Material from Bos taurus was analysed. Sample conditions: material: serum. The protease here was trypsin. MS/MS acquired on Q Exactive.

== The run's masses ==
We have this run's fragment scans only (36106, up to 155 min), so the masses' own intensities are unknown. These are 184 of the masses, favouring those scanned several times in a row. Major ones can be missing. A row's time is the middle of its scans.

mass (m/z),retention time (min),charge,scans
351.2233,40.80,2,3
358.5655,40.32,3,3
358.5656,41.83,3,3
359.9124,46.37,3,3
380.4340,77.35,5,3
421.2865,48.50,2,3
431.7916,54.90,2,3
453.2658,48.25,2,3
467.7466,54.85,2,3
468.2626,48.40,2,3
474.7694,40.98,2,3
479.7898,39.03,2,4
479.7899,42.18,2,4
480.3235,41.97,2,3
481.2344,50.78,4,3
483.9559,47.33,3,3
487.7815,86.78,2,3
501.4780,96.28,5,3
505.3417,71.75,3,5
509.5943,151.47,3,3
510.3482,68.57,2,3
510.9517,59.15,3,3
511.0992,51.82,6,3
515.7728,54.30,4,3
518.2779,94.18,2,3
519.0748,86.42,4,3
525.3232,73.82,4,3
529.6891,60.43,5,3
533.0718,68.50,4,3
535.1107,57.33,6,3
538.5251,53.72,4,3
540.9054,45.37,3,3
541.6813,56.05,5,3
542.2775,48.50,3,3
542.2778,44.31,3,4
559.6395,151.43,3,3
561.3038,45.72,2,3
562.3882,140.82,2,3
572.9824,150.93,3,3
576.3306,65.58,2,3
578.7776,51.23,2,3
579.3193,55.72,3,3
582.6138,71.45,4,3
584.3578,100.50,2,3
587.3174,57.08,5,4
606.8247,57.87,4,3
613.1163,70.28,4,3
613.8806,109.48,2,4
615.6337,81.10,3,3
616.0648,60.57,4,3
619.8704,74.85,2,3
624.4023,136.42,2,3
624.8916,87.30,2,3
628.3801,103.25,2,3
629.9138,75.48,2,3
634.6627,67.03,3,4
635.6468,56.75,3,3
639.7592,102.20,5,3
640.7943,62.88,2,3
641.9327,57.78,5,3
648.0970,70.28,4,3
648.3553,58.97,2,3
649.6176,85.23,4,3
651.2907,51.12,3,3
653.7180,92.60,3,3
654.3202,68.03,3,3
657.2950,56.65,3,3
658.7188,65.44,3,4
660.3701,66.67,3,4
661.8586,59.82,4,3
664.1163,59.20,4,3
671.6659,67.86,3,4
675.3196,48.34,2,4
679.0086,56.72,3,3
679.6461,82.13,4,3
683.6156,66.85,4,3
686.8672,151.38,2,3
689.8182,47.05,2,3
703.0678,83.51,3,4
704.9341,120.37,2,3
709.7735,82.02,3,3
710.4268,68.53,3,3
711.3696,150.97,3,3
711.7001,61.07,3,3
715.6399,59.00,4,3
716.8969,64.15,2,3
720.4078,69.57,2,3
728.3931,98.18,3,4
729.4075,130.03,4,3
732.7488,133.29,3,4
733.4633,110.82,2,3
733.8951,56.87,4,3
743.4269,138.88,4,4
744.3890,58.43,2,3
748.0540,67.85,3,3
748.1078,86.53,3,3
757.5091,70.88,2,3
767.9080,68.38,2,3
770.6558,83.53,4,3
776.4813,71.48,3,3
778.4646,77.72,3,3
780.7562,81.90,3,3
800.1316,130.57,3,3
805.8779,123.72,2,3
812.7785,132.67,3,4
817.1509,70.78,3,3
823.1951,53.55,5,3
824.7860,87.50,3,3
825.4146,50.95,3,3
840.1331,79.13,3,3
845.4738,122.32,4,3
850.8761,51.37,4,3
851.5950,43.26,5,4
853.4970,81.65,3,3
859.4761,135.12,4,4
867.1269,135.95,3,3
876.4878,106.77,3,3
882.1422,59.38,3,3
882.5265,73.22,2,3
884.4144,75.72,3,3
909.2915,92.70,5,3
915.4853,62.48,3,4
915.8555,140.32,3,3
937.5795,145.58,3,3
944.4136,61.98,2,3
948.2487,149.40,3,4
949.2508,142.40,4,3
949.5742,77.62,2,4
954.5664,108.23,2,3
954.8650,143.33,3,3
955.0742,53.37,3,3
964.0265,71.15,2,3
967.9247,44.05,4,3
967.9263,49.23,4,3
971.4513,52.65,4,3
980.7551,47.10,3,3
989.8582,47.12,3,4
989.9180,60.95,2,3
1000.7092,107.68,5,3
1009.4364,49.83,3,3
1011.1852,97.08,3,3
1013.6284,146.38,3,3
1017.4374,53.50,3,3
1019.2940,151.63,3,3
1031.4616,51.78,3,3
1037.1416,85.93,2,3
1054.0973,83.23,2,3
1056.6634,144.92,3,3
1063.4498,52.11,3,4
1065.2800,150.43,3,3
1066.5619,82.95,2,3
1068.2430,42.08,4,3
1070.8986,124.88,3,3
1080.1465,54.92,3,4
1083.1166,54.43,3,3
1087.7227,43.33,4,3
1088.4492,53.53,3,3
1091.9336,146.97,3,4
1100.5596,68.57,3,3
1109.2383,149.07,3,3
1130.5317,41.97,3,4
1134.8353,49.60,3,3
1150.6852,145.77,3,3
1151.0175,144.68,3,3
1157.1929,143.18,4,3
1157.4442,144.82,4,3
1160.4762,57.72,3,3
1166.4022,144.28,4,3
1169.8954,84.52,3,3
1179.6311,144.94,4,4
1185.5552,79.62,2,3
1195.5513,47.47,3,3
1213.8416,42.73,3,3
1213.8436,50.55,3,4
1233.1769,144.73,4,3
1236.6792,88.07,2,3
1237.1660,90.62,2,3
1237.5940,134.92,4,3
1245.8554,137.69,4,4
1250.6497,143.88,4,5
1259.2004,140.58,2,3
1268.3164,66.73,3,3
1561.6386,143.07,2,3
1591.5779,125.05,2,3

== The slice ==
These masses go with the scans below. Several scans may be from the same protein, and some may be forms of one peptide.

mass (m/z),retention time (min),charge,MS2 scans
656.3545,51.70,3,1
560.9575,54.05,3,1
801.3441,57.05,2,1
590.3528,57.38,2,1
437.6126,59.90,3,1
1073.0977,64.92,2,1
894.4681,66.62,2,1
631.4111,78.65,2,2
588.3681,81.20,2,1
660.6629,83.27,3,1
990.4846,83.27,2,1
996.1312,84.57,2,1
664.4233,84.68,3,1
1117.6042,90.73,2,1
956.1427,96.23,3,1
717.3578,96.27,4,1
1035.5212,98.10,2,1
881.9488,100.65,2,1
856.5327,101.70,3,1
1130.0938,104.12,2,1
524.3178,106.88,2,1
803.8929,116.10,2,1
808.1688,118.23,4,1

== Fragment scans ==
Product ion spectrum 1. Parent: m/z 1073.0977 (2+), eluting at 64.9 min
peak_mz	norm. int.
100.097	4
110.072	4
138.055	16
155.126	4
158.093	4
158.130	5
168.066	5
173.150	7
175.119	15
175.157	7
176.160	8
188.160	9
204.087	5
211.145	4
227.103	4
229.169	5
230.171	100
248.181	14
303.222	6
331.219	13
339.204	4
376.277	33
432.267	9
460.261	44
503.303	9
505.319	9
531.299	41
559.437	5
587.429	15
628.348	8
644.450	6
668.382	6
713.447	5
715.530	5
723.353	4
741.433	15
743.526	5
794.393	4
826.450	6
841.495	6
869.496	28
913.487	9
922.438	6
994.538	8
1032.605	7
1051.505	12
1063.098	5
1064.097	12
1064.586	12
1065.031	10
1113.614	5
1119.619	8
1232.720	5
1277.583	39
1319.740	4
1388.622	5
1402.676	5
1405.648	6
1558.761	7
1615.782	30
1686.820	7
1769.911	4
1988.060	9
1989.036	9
Sequences that fit:
  (+229.16)-K(+229.16)GVC(+57.02)ESISGTYEK(+229.16) (99%)
Labelled peaks:
230.171 intact tag
376.277 y1
505.319 y2
559.437 a1
587.429 b1
644.450 b2
668.382 y3
715.530 a3
743.526 b3
826.450 y5
913.487 y6
1032.605 b5
1064.097 parent-H2O^2+
1064.586 parent-NH3^2+
1119.619 b6
1232.720 b7
1319.740 b8
1402.676 y10
1558.761 y12
1769.911 b12

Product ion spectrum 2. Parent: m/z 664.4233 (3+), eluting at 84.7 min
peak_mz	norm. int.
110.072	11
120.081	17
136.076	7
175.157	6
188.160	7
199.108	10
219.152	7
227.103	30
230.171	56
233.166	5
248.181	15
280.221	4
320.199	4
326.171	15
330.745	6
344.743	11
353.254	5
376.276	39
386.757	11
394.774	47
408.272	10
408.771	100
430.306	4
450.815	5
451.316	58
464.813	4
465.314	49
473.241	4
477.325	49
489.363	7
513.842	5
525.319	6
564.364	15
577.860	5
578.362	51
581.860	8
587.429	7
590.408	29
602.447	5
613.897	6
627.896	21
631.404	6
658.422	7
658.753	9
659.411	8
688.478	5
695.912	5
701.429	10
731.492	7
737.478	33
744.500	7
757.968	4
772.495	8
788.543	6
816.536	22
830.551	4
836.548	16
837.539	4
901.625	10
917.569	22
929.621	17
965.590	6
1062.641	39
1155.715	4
Sequences that fit:
  (+229.16)-K(+229.16)TQIPEVFLTK(+229.16) (99%)
Labelled peaks:
120.081 imm(F)
199.108 internal-PE-CO
227.103 internal-PE
230.171 intact tag
326.171 internal-PEV
344.743 b2^2+
376.276 y1
408.771 b3^2+
465.314 b4^2+
473.241 internal-PEVF
477.325 y2
513.842 b5^2+
578.362 b6^2+
587.429 b1
590.408 y3
627.896 b7^2+
658.422 parent-H2O^3+
658.753 parent-NH3^3+
688.478 b2
701.429 b8^2+
737.478 y4
757.968 b9^2+
788.543 a3
816.536 b3
836.548 y5
901.625 a4
929.621 b4
965.590 y6
1062.641 y7
1155.715 b6

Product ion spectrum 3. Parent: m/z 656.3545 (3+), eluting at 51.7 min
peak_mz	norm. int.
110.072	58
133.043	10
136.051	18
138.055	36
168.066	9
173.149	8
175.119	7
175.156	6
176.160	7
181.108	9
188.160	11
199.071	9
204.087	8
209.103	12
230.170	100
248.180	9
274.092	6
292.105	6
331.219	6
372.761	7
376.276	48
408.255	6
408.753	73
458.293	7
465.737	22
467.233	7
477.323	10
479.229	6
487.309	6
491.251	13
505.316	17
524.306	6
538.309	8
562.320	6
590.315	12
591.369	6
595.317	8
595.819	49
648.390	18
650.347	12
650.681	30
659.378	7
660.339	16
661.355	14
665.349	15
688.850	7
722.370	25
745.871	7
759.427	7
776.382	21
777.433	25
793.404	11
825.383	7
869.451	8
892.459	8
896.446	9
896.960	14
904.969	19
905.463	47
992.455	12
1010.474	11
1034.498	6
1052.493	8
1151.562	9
Sequences that fit:
  (+229.16)-NK(+229.16)DVC(+57.02)DEGNTK(+229.16) (99%)
Labelled peaks:
133.043 imm(C(cam))
230.170 intact tag
376.276 y1
408.753 b3^2+
458.293 b4^2+
477.323 y2
538.309 b5^2+
591.369 y3
595.819 b6^2+
648.390 y4
650.347 parent-H2O^3+
650.681 parent-NH3^3+
660.339 b7^2+
688.850 b8^2+
745.871 b9^2+
759.427 y5-H2O
777.433 y5
892.459 y6
1052.493 y7
1151.562 y8

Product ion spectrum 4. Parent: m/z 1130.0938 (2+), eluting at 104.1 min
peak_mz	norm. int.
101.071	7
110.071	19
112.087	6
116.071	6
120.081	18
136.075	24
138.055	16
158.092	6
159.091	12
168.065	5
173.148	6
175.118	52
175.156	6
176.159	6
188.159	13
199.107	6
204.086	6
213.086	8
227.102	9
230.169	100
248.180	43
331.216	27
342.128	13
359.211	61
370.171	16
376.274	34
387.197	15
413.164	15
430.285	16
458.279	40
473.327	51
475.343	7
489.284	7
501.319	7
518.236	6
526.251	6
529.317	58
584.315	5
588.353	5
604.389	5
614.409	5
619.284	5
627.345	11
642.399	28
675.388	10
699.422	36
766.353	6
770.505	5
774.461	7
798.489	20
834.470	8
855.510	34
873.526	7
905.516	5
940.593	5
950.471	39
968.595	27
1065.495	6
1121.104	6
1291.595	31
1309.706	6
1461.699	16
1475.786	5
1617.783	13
Sequences that fit:
  (+229.16)-EVALGVGIPEDAIFTMPDR (90%)
Labelled peaks:
112.087 imm(R-NH3)
120.081 imm(F)
158.092 y1-NH3
175.118 y1
199.107 internal-PE-CO
213.086 internal-PD
227.102 internal-PE
230.169 intact tag
331.216 a1
342.128 internal-PED
359.211 b1
370.171 y3-NH3
387.197 y3
413.164 internal-PEDA
430.285 a2
458.279 b2
501.319 a3
518.236 y4
526.251 internal-PEDAI
529.317 b3
614.409 a4
619.284 y5
642.399 b4
699.422 b5
766.353 y6
798.489 b6
855.510 b7
940.593 a8
950.471 y8
968.595 b8
1065.495 y9
1291.595 y11
1309.706 b11
1461.699 y13
1617.783 y15
Further peaks fit a co-eluting peptide: (+229.16)-TGTVSVVC(+57.02)LVNDFYPK(+229.16), 2+, precursor 1129.12. Ions: y1 376.274, y2 473.327, b3 489.284, b4 588.353, b5 675.388, b7 873.526

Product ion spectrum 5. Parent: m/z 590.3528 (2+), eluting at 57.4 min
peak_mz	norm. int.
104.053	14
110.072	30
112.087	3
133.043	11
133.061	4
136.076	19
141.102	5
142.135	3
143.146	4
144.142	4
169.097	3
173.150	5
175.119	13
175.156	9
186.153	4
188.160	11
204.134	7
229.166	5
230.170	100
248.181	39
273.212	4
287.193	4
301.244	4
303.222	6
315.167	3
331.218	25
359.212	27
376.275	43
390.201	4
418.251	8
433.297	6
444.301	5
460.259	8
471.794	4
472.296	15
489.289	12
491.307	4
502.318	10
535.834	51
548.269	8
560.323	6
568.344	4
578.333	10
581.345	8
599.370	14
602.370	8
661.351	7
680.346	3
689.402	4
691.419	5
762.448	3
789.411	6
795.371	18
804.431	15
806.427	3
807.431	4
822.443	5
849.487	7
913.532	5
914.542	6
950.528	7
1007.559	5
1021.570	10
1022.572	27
Sequences that fit:
  (+229.16)-TSALSDK(+229.16) (99%)
Labelled peaks:
230.170 intact tag
303.222 a1
331.218 b1
376.275 y1
418.251 b2
489.289 b3
491.307 y2
560.323 y3-H2O
578.333 y3
581.345 parent-H2O^2+
602.370 b4
689.402 b5
691.419 y4
762.448 y5
804.431 b6
849.487 y6

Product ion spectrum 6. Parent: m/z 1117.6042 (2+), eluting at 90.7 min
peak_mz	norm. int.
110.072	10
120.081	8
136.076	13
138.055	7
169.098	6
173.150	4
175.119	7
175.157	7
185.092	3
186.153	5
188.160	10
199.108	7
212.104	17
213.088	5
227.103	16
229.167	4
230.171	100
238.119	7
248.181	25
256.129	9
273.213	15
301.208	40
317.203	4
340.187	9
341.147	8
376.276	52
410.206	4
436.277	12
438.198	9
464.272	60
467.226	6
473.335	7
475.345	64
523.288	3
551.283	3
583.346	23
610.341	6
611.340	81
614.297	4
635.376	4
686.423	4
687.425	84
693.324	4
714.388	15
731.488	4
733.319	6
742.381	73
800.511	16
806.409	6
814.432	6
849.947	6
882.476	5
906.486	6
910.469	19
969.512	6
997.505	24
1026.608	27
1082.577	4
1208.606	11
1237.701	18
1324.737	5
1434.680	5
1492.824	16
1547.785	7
Sequences that fit:
  (+229.16)-AYFMPASPNPELPDVK(+229.16) (99%)
Labelled peaks:
120.081 imm(F)
136.076 imm(Y)
169.098 internal-PA
185.092 internal-SP
199.108 internal-PE-CO
212.104 internal-PN
213.088 internal-PD
227.103 internal-PE
230.171 intact tag
238.119 internal-PAS-H2O
256.129 internal-PAS
273.213 a1
301.208 b1
340.187 internal-PEL
341.147 internal-NPE
376.276 y1
436.277 a2
438.198 internal-PNPE
464.272 b2
467.226 internal-PASPN
475.345 y2
551.283 internal-PNPEL
583.346 a3
611.340 b3
687.425 y4
714.388 a4
742.381 b4
800.511 y5
882.476 a6
910.469 b6
969.512 a7
997.505 b7
1026.608 y7
1208.606 b9
1237.701 y9
1324.737 y10
1492.824 y12
1547.785 b12

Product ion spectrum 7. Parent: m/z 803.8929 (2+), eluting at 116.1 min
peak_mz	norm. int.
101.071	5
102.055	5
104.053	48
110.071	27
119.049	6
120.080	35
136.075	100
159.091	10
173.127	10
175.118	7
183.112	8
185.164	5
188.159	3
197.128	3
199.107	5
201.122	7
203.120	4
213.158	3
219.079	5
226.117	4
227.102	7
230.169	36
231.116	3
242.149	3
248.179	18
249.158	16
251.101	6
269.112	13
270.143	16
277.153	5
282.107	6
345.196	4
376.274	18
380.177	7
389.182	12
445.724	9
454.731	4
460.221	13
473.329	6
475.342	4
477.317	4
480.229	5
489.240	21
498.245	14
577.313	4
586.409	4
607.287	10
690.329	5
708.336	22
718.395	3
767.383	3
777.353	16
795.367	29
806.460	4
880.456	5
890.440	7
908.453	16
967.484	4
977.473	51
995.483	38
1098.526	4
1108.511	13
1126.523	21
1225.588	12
Sequences that fit:
  (+229.16)-DDFTSLSMVLYS (99%)
Labelled peaks:
104.053 imm(M)
120.080 imm(F)
136.075 imm(Y)
173.127 internal-SL-CO
183.112 internal-SL-H2O
185.164 internal-VL-CO
201.122 internal-SL
203.120 internal-MV-CO
213.158 internal-VL
219.079 internal-SM
230.169 intact tag
231.116 internal-MV
249.158 internal-LY-CO
251.101 y2-H2O
269.112 y2
277.153 internal-LY
345.196 b1
460.221 b2
607.287 b3
690.329 b4-H2O
708.336 b4
777.353 b5-H2O
795.367 b5
880.456 a6
890.440 b6-H2O
908.453 b6
967.484 a7
977.473 b7-H2O
995.483 b7
1098.526 a8
1108.511 b8-H2O
1126.523 b8
1225.588 b9

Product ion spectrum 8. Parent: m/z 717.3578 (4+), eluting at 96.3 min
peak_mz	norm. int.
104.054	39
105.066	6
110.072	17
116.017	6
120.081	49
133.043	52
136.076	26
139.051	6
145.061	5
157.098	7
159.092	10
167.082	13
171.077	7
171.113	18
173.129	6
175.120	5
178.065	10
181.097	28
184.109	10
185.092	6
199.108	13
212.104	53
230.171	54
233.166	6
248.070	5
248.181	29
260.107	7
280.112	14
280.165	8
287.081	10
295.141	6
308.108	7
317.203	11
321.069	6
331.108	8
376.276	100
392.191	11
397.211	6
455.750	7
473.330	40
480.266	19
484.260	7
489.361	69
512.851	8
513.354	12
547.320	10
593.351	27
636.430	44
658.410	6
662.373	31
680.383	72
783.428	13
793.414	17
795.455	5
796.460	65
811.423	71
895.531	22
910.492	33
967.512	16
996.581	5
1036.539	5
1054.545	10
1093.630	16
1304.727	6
Sequences that fit:
  (+229.16)-SYLSMVGSC(+57.02)C(+57.02)TSPNPTVC(+57.02)FLK(+229.16) (99%)
Labelled peaks:
104.054 imm(M)
120.081 imm(F)
133.043 imm(C(cam))
136.076 imm(Y)
145.061 internal-GS
157.098 internal-VG
167.082 internal-SP-H2O
171.113 internal-PT-CO
181.097 internal-PT-H2O
184.109 internal-PN-CO
185.092 internal-SP
199.108 internal-PT
212.104 internal-PN
230.171 intact tag
248.070 internal-SC(+57.02)
260.107 internal-VC(+57.02)
280.112 internal-C(+57.02)F-CO
308.108 internal-C(+57.02)F
317.203 b1
321.069 internal-C(+57.02)C(+57.02)
376.276 y1
480.266 b2
489.361 y2
547.320 y7^2+
593.351 b3
636.430 y3
662.373 b4-H2O
680.383 b4
783.428 a5
793.414 b5-H2O
796.460 y4
811.423 b5
895.531 y5
910.492 b6
967.512 b7
996.581 y6
1036.539 b8-H2O
1054.545 b8
1093.630 y7
1304.727 y9

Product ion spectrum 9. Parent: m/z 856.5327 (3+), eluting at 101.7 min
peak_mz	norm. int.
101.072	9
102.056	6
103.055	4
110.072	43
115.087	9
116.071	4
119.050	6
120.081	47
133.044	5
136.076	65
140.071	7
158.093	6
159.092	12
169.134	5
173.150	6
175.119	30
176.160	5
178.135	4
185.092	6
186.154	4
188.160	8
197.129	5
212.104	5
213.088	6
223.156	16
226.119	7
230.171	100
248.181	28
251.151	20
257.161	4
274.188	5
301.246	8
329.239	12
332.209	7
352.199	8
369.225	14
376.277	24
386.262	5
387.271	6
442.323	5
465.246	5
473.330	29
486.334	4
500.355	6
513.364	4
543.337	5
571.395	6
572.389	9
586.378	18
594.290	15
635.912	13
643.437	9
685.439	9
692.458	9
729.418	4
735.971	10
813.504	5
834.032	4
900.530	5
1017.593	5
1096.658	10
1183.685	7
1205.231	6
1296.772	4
Sequences that fit: not identified

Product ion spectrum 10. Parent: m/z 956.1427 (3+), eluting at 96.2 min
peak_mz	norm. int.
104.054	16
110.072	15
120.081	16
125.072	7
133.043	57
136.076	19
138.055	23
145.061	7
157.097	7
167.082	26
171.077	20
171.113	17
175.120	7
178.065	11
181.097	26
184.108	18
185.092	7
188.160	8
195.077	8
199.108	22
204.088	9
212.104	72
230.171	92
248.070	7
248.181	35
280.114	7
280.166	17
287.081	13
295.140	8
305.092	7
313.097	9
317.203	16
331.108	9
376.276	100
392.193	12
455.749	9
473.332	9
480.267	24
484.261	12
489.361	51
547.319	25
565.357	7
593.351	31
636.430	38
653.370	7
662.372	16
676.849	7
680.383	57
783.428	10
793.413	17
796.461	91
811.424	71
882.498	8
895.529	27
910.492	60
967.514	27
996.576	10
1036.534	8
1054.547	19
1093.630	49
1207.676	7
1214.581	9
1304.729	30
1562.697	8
Same neutral mass as scan 8, in a different charge state and at about the same time. The peaks in common include scan 8's y2, y3, y4, y5, y6, y7, y7^2+ and y9.
Sequences that fit:
  (+229.16)-SYLSMVGSC(+57.02)C(+57.02)TSPNPTVC(+57.02)FLK(+229.16) (99%)
Labelled peaks:
104.054 imm(M)
120.081 imm(F)
133.043 imm(C(cam))
136.076 imm(Y)
145.061 internal-GS
157.097 internal-VG
167.082 internal-SP-H2O
171.113 internal-PT-CO
181.097 internal-PT-H2O
184.108 internal-PN-CO
185.092 internal-SP
199.108 internal-PT
212.104 internal-PN
230.171 intact tag
248.070 internal-SC(+57.02)
287.081 internal-GSC(+57.02)-H2O
305.092 internal-GSC(+57.02)
317.203 b1
376.276 y1
480.267 b2
489.361 y2
547.319 y7^2+
565.357 a3
593.351 b3
636.430 y3
662.372 b4-H2O
680.383 b4
783.428 a5
793.413 b5-H2O
796.461 y4
811.424 b5
882.498 a6
895.529 y5
910.492 b6
967.514 b7
996.576 y6
1036.534 b8-H2O
1054.547 b8
1093.630 y7
1207.676 y8
1214.581 b9
1304.729 y9
1562.697 b12

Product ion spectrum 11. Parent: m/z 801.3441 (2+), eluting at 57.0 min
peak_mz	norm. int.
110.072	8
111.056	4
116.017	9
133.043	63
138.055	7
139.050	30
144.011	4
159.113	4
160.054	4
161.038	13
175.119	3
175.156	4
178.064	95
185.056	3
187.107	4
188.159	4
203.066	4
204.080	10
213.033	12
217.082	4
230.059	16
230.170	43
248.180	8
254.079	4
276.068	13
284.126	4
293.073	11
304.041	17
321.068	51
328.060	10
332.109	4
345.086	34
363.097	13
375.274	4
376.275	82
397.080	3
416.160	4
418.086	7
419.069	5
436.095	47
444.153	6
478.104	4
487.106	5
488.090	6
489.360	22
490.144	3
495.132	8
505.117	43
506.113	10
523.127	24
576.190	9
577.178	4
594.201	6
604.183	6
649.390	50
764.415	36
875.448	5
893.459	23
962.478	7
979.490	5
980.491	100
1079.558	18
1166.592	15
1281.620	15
Sequences that fit:
  C(+57.02)C(+57.02)DSVSEDC(+57.02)IK(+229.16) (99%)
Labelled peaks:
133.043 a1
159.113 internal-SV-CO
185.056 internal-DS-H2O
187.107 internal-SV
203.066 internal-DS
217.082 internal-SE
230.170 intact tag
293.073 a2
321.068 b2
332.109 internal-SED
345.086 internal-C(+57.02)DS-H2O
363.097 internal-C(+57.02)DS
376.275 y1
418.086 b3-H2O
436.095 b3
489.360 y2
495.132 a4
505.117 b4-H2O
523.127 b4
604.183 b5-H2O
649.390 y3
764.415 y4
875.448 y5-H2O
893.459 y5
962.478 y6-H2O
980.491 y6
1079.558 y7
1166.592 y8
1281.620 y9

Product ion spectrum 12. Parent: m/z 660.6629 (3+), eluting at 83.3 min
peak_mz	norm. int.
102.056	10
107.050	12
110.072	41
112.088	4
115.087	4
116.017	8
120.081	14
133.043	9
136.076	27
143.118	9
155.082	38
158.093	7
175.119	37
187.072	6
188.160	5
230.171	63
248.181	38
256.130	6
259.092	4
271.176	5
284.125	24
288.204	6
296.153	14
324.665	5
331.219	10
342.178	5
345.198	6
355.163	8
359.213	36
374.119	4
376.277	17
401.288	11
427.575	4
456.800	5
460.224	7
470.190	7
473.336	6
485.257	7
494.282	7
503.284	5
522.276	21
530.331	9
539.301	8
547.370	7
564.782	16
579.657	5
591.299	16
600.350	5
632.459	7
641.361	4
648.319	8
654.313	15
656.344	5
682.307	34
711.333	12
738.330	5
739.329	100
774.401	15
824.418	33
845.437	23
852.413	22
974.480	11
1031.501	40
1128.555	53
Sequences that fit:
  (+229.16)-EYC(+57.02)GIPGEADEELLR (90%)
Labelled peaks:
102.056 imm(E)
112.088 imm(R-NH3)
133.043 imm(C(cam))
136.076 imm(Y)
155.082 internal-PG
158.093 y1-NH3
175.119 y1
187.072 internal-GE
230.171 intact tag
259.092 internal-EE
271.176 y2-NH3
284.125 internal-PGE
288.204 y2
331.219 a1
355.163 internal-PGEA
359.213 b1
374.119 internal-DEE
401.288 y3
470.190 internal-PGEAD
494.282 a2
522.276 b2
530.331 y4
564.782 y10^2+
641.361 y5-H2O
654.313 a3
682.307 b3
711.333 a4
739.329 b4
774.401 y6
824.418 a5
845.437 y7
852.413 b5
974.480 y8
1031.501 y9
1128.555 y10

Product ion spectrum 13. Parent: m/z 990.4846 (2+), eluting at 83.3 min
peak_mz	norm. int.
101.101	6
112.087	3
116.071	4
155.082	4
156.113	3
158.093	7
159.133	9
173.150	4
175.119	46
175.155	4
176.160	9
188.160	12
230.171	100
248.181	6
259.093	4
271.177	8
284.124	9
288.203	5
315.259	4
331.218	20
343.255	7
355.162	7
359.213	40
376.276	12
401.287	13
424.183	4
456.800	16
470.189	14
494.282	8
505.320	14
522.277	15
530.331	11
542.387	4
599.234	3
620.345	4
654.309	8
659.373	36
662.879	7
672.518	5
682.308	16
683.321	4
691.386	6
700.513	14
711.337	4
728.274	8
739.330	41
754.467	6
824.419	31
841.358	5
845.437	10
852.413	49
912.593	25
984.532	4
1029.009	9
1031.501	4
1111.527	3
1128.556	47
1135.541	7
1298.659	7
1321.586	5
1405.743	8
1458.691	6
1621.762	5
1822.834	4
Same neutral mass as scan 12, in a different charge state and at about the same time. The peaks in common include scan 12's b5, y1, y2, y3, y4, y7, y9 and y10.
Sequences that fit:
  (+229.16)-EYC(+57.02)GIPGEADEELLR (99%)
Labelled peaks:
112.087 imm(R-NH3)
155.082 internal-PG
158.093 y1-NH3
175.119 y1
230.171 intact tag
259.093 internal-EE
271.177 y2-NH3
284.124 internal-PGE
288.203 y2
331.218 a1
355.162 internal-PGEA
359.213 b1
401.287 y3
470.189 internal-PGEAD
494.282 a2
522.277 b2
530.331 y4
599.234 internal-PGEADE
654.309 a3
659.373 y5
682.308 b3
711.337 a4
739.330 b4
824.419 a5
845.437 y7
852.413 b5
1031.501 y9
1111.527 y10-NH3
1128.556 y10
1135.541 b8
1298.659 y12
1321.586 b10
1458.691 y13
1621.762 y14

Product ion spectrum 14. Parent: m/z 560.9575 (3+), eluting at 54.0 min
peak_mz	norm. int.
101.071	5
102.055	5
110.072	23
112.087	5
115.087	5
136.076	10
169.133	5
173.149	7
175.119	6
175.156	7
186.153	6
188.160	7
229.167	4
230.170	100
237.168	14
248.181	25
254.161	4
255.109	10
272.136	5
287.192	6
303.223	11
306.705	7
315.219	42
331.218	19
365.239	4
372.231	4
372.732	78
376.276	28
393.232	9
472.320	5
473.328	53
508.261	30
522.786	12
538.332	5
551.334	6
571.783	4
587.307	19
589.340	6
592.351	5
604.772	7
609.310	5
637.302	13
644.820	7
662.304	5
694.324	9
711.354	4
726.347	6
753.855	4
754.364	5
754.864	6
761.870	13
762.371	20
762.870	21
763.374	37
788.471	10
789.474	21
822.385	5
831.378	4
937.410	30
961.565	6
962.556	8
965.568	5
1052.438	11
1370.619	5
Sequences that fit:
  (+229.16)-YDEGQDDRPK(+229.16) (99%)
Labelled peaks:
101.071 imm(Q)
102.055 imm(E)
112.087 imm(R-NH3)
136.076 imm(Y)
230.170 intact tag
237.168 y2^2+
254.161 internal-RP
272.136 internal-DR
306.705 y3-NH3^2+
315.219 y3^2+
365.239 a1
372.732 y4^2+
376.276 y1
393.232 b1
473.328 y2
508.261 b2
522.786 y7^2+
587.307 y8^2+
604.772 b8^2+
609.310 a3
637.302 b3
644.820 y9^2+
694.324 b4
822.385 b5
937.410 b6
1052.438 b7

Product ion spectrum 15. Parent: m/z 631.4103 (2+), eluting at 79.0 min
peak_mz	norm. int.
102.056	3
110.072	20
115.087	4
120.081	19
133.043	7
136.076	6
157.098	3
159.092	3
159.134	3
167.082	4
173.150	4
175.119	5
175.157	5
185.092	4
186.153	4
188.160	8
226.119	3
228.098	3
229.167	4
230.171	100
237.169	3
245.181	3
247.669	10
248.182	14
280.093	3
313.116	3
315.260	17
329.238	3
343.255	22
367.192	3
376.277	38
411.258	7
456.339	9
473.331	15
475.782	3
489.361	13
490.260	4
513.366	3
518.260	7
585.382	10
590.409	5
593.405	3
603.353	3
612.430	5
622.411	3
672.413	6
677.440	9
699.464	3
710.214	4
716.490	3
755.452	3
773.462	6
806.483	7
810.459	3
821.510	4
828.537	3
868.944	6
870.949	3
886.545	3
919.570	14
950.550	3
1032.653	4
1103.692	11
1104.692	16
Sequences that fit:
  (+229.16)-ILESTLK(+229.16) (99%)
Labelled peaks:
102.056 imm(E)
230.171 intact tag
315.260 a1
343.255 b1
376.277 y1
456.339 b2
489.361 y2
585.382 b3
590.409 y3
622.411 parent-H2O^2+
672.413 b4
677.440 y4
755.452 b5-H2O
773.462 b5
806.483 y5
886.545 b6
919.570 y6

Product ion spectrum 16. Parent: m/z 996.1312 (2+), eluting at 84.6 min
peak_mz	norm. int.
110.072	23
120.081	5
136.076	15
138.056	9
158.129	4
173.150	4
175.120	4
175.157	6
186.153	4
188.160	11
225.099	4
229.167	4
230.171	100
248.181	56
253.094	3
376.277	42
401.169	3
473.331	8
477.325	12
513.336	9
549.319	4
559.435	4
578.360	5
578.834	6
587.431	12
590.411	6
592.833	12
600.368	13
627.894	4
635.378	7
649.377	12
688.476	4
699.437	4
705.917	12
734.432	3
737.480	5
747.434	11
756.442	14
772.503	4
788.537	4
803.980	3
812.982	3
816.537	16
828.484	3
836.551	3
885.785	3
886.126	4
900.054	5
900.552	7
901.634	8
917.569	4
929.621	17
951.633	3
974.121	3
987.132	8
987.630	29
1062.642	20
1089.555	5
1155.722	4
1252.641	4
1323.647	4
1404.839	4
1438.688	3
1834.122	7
The same neutral mass as scan 2, in a different charge state and at about the same time. Recurring here: scan 2's b6^2+, b7^2+, y1, y2, y3, y4, y5 and y7.
Sequences that fit:
  (+229.16)-K(+229.16)TQIPEVFLTK(+229.16) (99%)
Labelled peaks:
120.081 imm(F)
230.171 intact tag
376.277 y1
477.325 y2
559.435 a1
578.360 b6^2+
587.431 b1
590.411 y3
627.894 b7^2+
688.476 b2
737.480 y4
788.537 a3
816.537 b3
836.551 y5
929.621 b4
987.132 parent-H2O^2+
987.630 parent-NH3^2+
1062.642 y7
1155.722 b6
1404.839 y10

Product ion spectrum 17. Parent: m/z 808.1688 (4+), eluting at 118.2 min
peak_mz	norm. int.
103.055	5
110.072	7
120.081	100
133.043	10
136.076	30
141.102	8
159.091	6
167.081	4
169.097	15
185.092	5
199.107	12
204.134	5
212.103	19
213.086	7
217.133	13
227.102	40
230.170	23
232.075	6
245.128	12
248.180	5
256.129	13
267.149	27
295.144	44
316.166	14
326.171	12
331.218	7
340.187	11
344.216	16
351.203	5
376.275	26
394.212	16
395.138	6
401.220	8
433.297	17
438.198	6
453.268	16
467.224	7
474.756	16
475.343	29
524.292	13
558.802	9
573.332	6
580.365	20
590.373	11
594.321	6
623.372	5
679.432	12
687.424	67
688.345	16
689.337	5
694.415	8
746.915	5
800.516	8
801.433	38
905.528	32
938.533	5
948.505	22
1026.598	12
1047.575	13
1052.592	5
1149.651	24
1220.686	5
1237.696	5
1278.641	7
Sequences that fit:
  (+229.16)-TPMEIFVC(+57.02)AYFM(+15.99)PASPNPELPDVK(+229.16) at M+2 (98%)
Labelled peaks:
120.081 imm(F)
133.043 imm(C(cam))
136.076 imm(Y)
141.102 internal-PA-CO
167.081 internal-SP-H2O
169.097 internal-PA
185.092 internal-SP
199.107 internal-PE-CO
212.103 internal-PN
213.086 internal-PD
227.102 internal-PE
230.170 intact tag
232.075 internal-C(+57.02)A
256.129 internal-PAS
326.171 internal-LPD
331.218 b1
340.187 internal-PEL
344.216 y4^2+
376.275 y1
395.138 internal-C(+57.02)AY
438.198 internal-PNPE
467.224 internal-PASPN
475.343 y2
590.373 y3
687.424 y4
688.345 b4
746.915 y12^2+
800.516 y5
801.433 b5
948.505 b6
1026.598 y7
1047.575 b7
1237.696 y9
1278.641 b9

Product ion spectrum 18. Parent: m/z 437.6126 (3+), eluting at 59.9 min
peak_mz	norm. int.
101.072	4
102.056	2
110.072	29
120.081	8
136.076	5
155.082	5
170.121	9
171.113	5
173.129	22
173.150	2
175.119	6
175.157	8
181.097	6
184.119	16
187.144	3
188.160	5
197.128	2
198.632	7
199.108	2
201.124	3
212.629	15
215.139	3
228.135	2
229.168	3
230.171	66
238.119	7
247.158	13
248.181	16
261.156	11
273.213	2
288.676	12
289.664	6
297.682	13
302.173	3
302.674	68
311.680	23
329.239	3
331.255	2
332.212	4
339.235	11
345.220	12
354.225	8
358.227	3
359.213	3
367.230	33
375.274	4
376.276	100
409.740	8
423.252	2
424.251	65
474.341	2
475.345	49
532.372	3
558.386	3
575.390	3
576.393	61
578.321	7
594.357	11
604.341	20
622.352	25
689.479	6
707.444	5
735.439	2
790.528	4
Sequences that fit:
  (+229.16)-HGPTITVK(+229.16) (99%)
Labelled peaks:
110.072 imm(H)
155.082 internal-GP
171.113 internal-PT-CO
173.129 internal-TV-CO
181.097 internal-PT-H2O
184.119 b1^2+
187.144 internal-TI-CO
197.128 internal-TI-H2O
199.108 internal-PT
201.124 internal-TV
212.629 b2^2+
215.139 internal-TI
230.171 intact tag
261.156 b3^2+
302.674 b4-H2O^2+
311.680 b4^2+
339.235 a1
359.213 b5-H2O^2+
367.230 b1
376.276 y1
409.740 b6-H2O^2+
424.251 b2
475.345 y2
558.386 y3-H2O
576.393 y3
594.357 a4
604.341 b4-H2O
622.352 b4
689.479 y4
707.444 a5
735.439 b5
790.528 y5

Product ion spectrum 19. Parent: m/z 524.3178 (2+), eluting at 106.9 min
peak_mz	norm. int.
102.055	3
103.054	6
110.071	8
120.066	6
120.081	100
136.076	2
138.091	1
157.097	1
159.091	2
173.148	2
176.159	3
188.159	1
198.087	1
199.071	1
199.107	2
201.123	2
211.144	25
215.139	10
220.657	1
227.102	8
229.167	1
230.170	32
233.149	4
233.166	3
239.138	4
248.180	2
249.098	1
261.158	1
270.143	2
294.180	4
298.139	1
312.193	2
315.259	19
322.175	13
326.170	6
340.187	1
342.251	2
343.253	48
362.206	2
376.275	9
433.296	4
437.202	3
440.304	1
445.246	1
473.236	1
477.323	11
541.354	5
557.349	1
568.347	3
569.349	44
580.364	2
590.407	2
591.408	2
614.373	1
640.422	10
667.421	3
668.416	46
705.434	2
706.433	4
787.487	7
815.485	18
Sequences that fit:
  (+229.16)-IPEVFLT (98%)
Labelled peaks:
102.055 y1-H2O
120.066 y1
120.081 imm(F)
199.107 internal-PE-CO
215.139 y2-H2O
227.102 internal-PE
230.170 intact tag
233.149 y2
233.166 internal-FL-CO
261.158 internal-FL
315.259 a1
326.170 internal-PEV
343.253 b1
362.206 y3-H2O
440.304 b2
473.236 internal-PEVF
541.354 a3
569.349 b3
640.422 a4
668.416 b4
787.487 a5
815.485 b5

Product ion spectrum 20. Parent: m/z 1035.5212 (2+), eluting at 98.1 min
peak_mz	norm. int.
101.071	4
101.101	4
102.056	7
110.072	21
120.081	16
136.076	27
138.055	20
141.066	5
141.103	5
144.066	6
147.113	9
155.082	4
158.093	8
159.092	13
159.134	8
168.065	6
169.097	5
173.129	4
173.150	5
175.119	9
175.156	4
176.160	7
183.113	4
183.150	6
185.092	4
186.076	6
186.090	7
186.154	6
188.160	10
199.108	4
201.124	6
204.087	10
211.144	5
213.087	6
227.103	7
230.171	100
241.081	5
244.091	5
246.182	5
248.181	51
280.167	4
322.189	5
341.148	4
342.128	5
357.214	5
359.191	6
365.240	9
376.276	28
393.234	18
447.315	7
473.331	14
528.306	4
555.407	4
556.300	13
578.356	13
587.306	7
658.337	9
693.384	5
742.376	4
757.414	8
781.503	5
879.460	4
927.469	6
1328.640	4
Sequences that fit:
  (+229.16)-YYWGGAYTWDMAK(+229.16) (99%)
Labelled peaks:
136.076 imm(Y)
159.092 imm(W)
230.171 intact tag
365.240 a1
376.276 y1
393.234 b1
447.315 y2
528.306 a2
556.300 b2
578.356 y3
693.384 y4
742.376 b3
879.460 y5
927.469 b6
1328.640 y10

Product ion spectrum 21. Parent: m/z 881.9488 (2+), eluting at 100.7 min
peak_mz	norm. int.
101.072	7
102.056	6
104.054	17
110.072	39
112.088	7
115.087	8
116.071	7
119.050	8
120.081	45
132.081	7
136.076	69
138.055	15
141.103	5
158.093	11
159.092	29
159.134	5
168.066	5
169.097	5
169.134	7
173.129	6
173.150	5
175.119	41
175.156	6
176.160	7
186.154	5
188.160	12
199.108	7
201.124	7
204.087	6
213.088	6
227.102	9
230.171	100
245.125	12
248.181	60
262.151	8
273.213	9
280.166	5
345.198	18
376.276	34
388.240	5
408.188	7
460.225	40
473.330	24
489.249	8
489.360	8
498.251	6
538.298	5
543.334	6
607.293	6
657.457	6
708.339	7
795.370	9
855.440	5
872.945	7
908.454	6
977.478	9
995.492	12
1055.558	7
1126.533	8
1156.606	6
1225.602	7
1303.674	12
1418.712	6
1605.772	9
Compared with scan 7, this peptide measures about 156.11 Da heavier. Recurring here: that scan's b2, b3, b4, b5, b6, b7, b8 and b9.
Sequences that fit:
  (+229.16)-DDFTSLSMVLYSR (99%)
Labelled peaks:
104.054 imm(M)
112.088 imm(R-NH3)
120.081 imm(F)
136.076 imm(Y)
158.093 y1-NH3
173.129 internal-SL-CO
175.119 y1
201.124 internal-SL
230.171 intact tag
245.125 y2-NH3
262.151 y2
345.198 b1
408.188 y3-NH3
460.225 b2
538.298 y4
607.293 b3
708.339 b4
795.370 b5
855.440 y7
872.945 parent-H2O^2+
908.454 b6
977.478 b7-H2O
995.492 b7
1055.558 y9
1126.533 b8
1156.606 y10
1225.602 b9
1303.674 y11
1418.712 y12

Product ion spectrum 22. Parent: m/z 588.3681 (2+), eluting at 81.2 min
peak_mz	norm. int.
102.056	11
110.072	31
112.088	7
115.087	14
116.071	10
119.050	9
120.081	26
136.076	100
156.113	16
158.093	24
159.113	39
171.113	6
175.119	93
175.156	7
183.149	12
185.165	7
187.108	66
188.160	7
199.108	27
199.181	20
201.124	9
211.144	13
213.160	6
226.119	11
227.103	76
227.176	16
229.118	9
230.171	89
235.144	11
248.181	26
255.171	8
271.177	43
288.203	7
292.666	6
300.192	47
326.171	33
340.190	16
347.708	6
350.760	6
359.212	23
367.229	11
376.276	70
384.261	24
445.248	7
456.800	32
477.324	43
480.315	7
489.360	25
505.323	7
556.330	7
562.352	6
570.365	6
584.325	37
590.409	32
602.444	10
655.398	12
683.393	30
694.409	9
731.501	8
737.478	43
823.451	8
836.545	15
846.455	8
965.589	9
Relative to scan 16, the neutral mass is about 815.53 Da lighter. Shared peaks include that scan's y1, y2, y3, y4 and y5. Shifted by that mass: scan 16's b6 to 340.190 (b3 here).
Sequences that fit:
  IPEVFLTK(+229.16) (99%)
Labelled peaks:
102.056 imm(E)
120.081 imm(F)
183.149 a2
211.144 b2
230.171 intact tag
340.190 b3
376.276 y1
477.324 y2
590.409 y3
737.478 y4
836.545 y5
965.589 y6

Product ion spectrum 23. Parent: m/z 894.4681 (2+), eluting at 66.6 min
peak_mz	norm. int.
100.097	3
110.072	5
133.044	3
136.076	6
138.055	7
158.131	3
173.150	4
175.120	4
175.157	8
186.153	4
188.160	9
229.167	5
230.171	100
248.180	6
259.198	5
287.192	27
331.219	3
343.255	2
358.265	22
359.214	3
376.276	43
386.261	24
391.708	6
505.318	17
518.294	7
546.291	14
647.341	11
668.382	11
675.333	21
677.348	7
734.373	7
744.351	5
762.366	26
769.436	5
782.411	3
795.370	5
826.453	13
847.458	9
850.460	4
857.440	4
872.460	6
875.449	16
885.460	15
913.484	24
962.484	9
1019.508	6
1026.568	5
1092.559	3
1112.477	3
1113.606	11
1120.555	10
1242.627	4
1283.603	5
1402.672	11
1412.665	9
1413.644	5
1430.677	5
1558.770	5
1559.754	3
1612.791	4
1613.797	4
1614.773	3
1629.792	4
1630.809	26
Compared with scan 1, the neutral mass is about 357.26 Da lighter. The peaks in common include that scan's y1, y2, y3, y5, y6 and y10. Moved by the same mass: that scan's b2 to 287.192 (b1 here), b3 to 386.261 (b2 here), b5 to 675.333 (b4 here), b6 to 762.366 (b5 here), b7 to 875.449 (b6 here).
Sequences that fit:
  (+229.16)-GVC(+57.02)ESISGTYEK(+229.16) (99%)
Labelled peaks:
133.044 imm(C(cam))
136.076 imm(Y)
230.171 intact tag
259.198 a1
287.192 b1
358.265 a2
376.276 y1
386.261 b2
505.318 y2
518.294 a3
546.291 b3
647.341 a4
668.382 y3
675.333 b4
734.373 a5
744.351 b5-H2O
762.366 b5
769.436 y4
826.453 y5
847.458 a6
857.440 b6-H2O
875.449 b6
885.460 parent-H2O^2+
913.484 y6
962.484 b7
1019.508 b8
1026.568 y7
1092.559 a9
1113.606 y8
1120.555 b9
1402.672 y10
1412.665 b11

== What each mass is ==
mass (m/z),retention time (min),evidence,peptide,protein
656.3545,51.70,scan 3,(+229.16)-NK(+229.16)DVC(+57.02)DEGNTK(+229.16),GC
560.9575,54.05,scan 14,(+229.16)-YDEGQDDRPK(+229.16),FGB
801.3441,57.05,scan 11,C(+57.02)C(+57.02)DSVSEDC(+57.02)IK(+229.16),GC
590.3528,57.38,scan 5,(+229.16)-TSALSDK(+229.16),GC
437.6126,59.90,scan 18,(+229.16)-HGPTITVK(+229.16),AMBP
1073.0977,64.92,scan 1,(+229.16)-K(+229.16)GVC(+57.02)ESISGTYEK(+229.16),AMBP
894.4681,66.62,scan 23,(+229.16)-GVC(+57.02)ESISGTYEK(+229.16),AMBP
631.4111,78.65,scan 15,(+229.16)-ILESTLK(+229.16),GC
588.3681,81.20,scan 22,IPEVFLTK(+229.16),GC
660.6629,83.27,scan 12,(+229.16)-EYC(+57.02)GIPGEADEELLR,AMBP
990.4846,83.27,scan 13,(+229.16)-EYC(+57.02)GIPGEADEELLR,AMBP
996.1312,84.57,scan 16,(+229.16)-K(+229.16)TQIPEVFLTK(+229.16),GC
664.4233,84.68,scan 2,(+229.16)-K(+229.16)TQIPEVFLTK(+229.16),GC
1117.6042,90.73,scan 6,(+229.16)-AYFMPASPNPELPDVK(+229.16),GC
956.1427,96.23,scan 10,(+229.16)-SYLSMVGSC(+57.02)C(+57.02)TSPNPTVC(+57.02)FLK(+229.16),GC
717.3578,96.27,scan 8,(+229.16)-SYLSMVGSC(+57.02)C(+57.02)TSPNPTVC(+57.02)FLK(+229.16),GC
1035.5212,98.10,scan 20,(+229.16)-YYWGGAYTWDMAK(+229.16),FGB
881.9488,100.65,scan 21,(+229.16)-DDFTSLSMVLYSR,a variant or close relative of GC
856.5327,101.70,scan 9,unknown,-
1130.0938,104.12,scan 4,(+229.16)-EVALGVGIPEDAIFTMPDR,AMBP
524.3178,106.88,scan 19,(+229.16)-IPEVFLT,GC
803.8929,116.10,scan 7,(+229.16)-DDFTSLSMVLYS,a variant or close relative of GC
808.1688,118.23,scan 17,(+229.16)-TPMEIFVC(+57.02)AYFM(+15.99)PASPNPELPDVK(+229.16) at M+2,GC

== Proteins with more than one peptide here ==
- Scans 1, 4, 12, 13, 18 and 23: 5 peptides of Protein AMBP (AMBP, P00978). These scans cover residues 88-100, 142-149, 167-185 and 335-349 of its 352 residues.
- Scans 2, 3, 5, 6, 7, 8, 10, 11, 15, 16, 17, 19, 21 and 22: 12 peptides of Vitamin D-binding protein (GC, Q3MHN5) or of its close relatives.
- Scans 14 and 20: 2 peptides of Fibrinogen beta chain (FGB, P02676). These scans cover residues 6-15 and 423-435 of its 468 residues.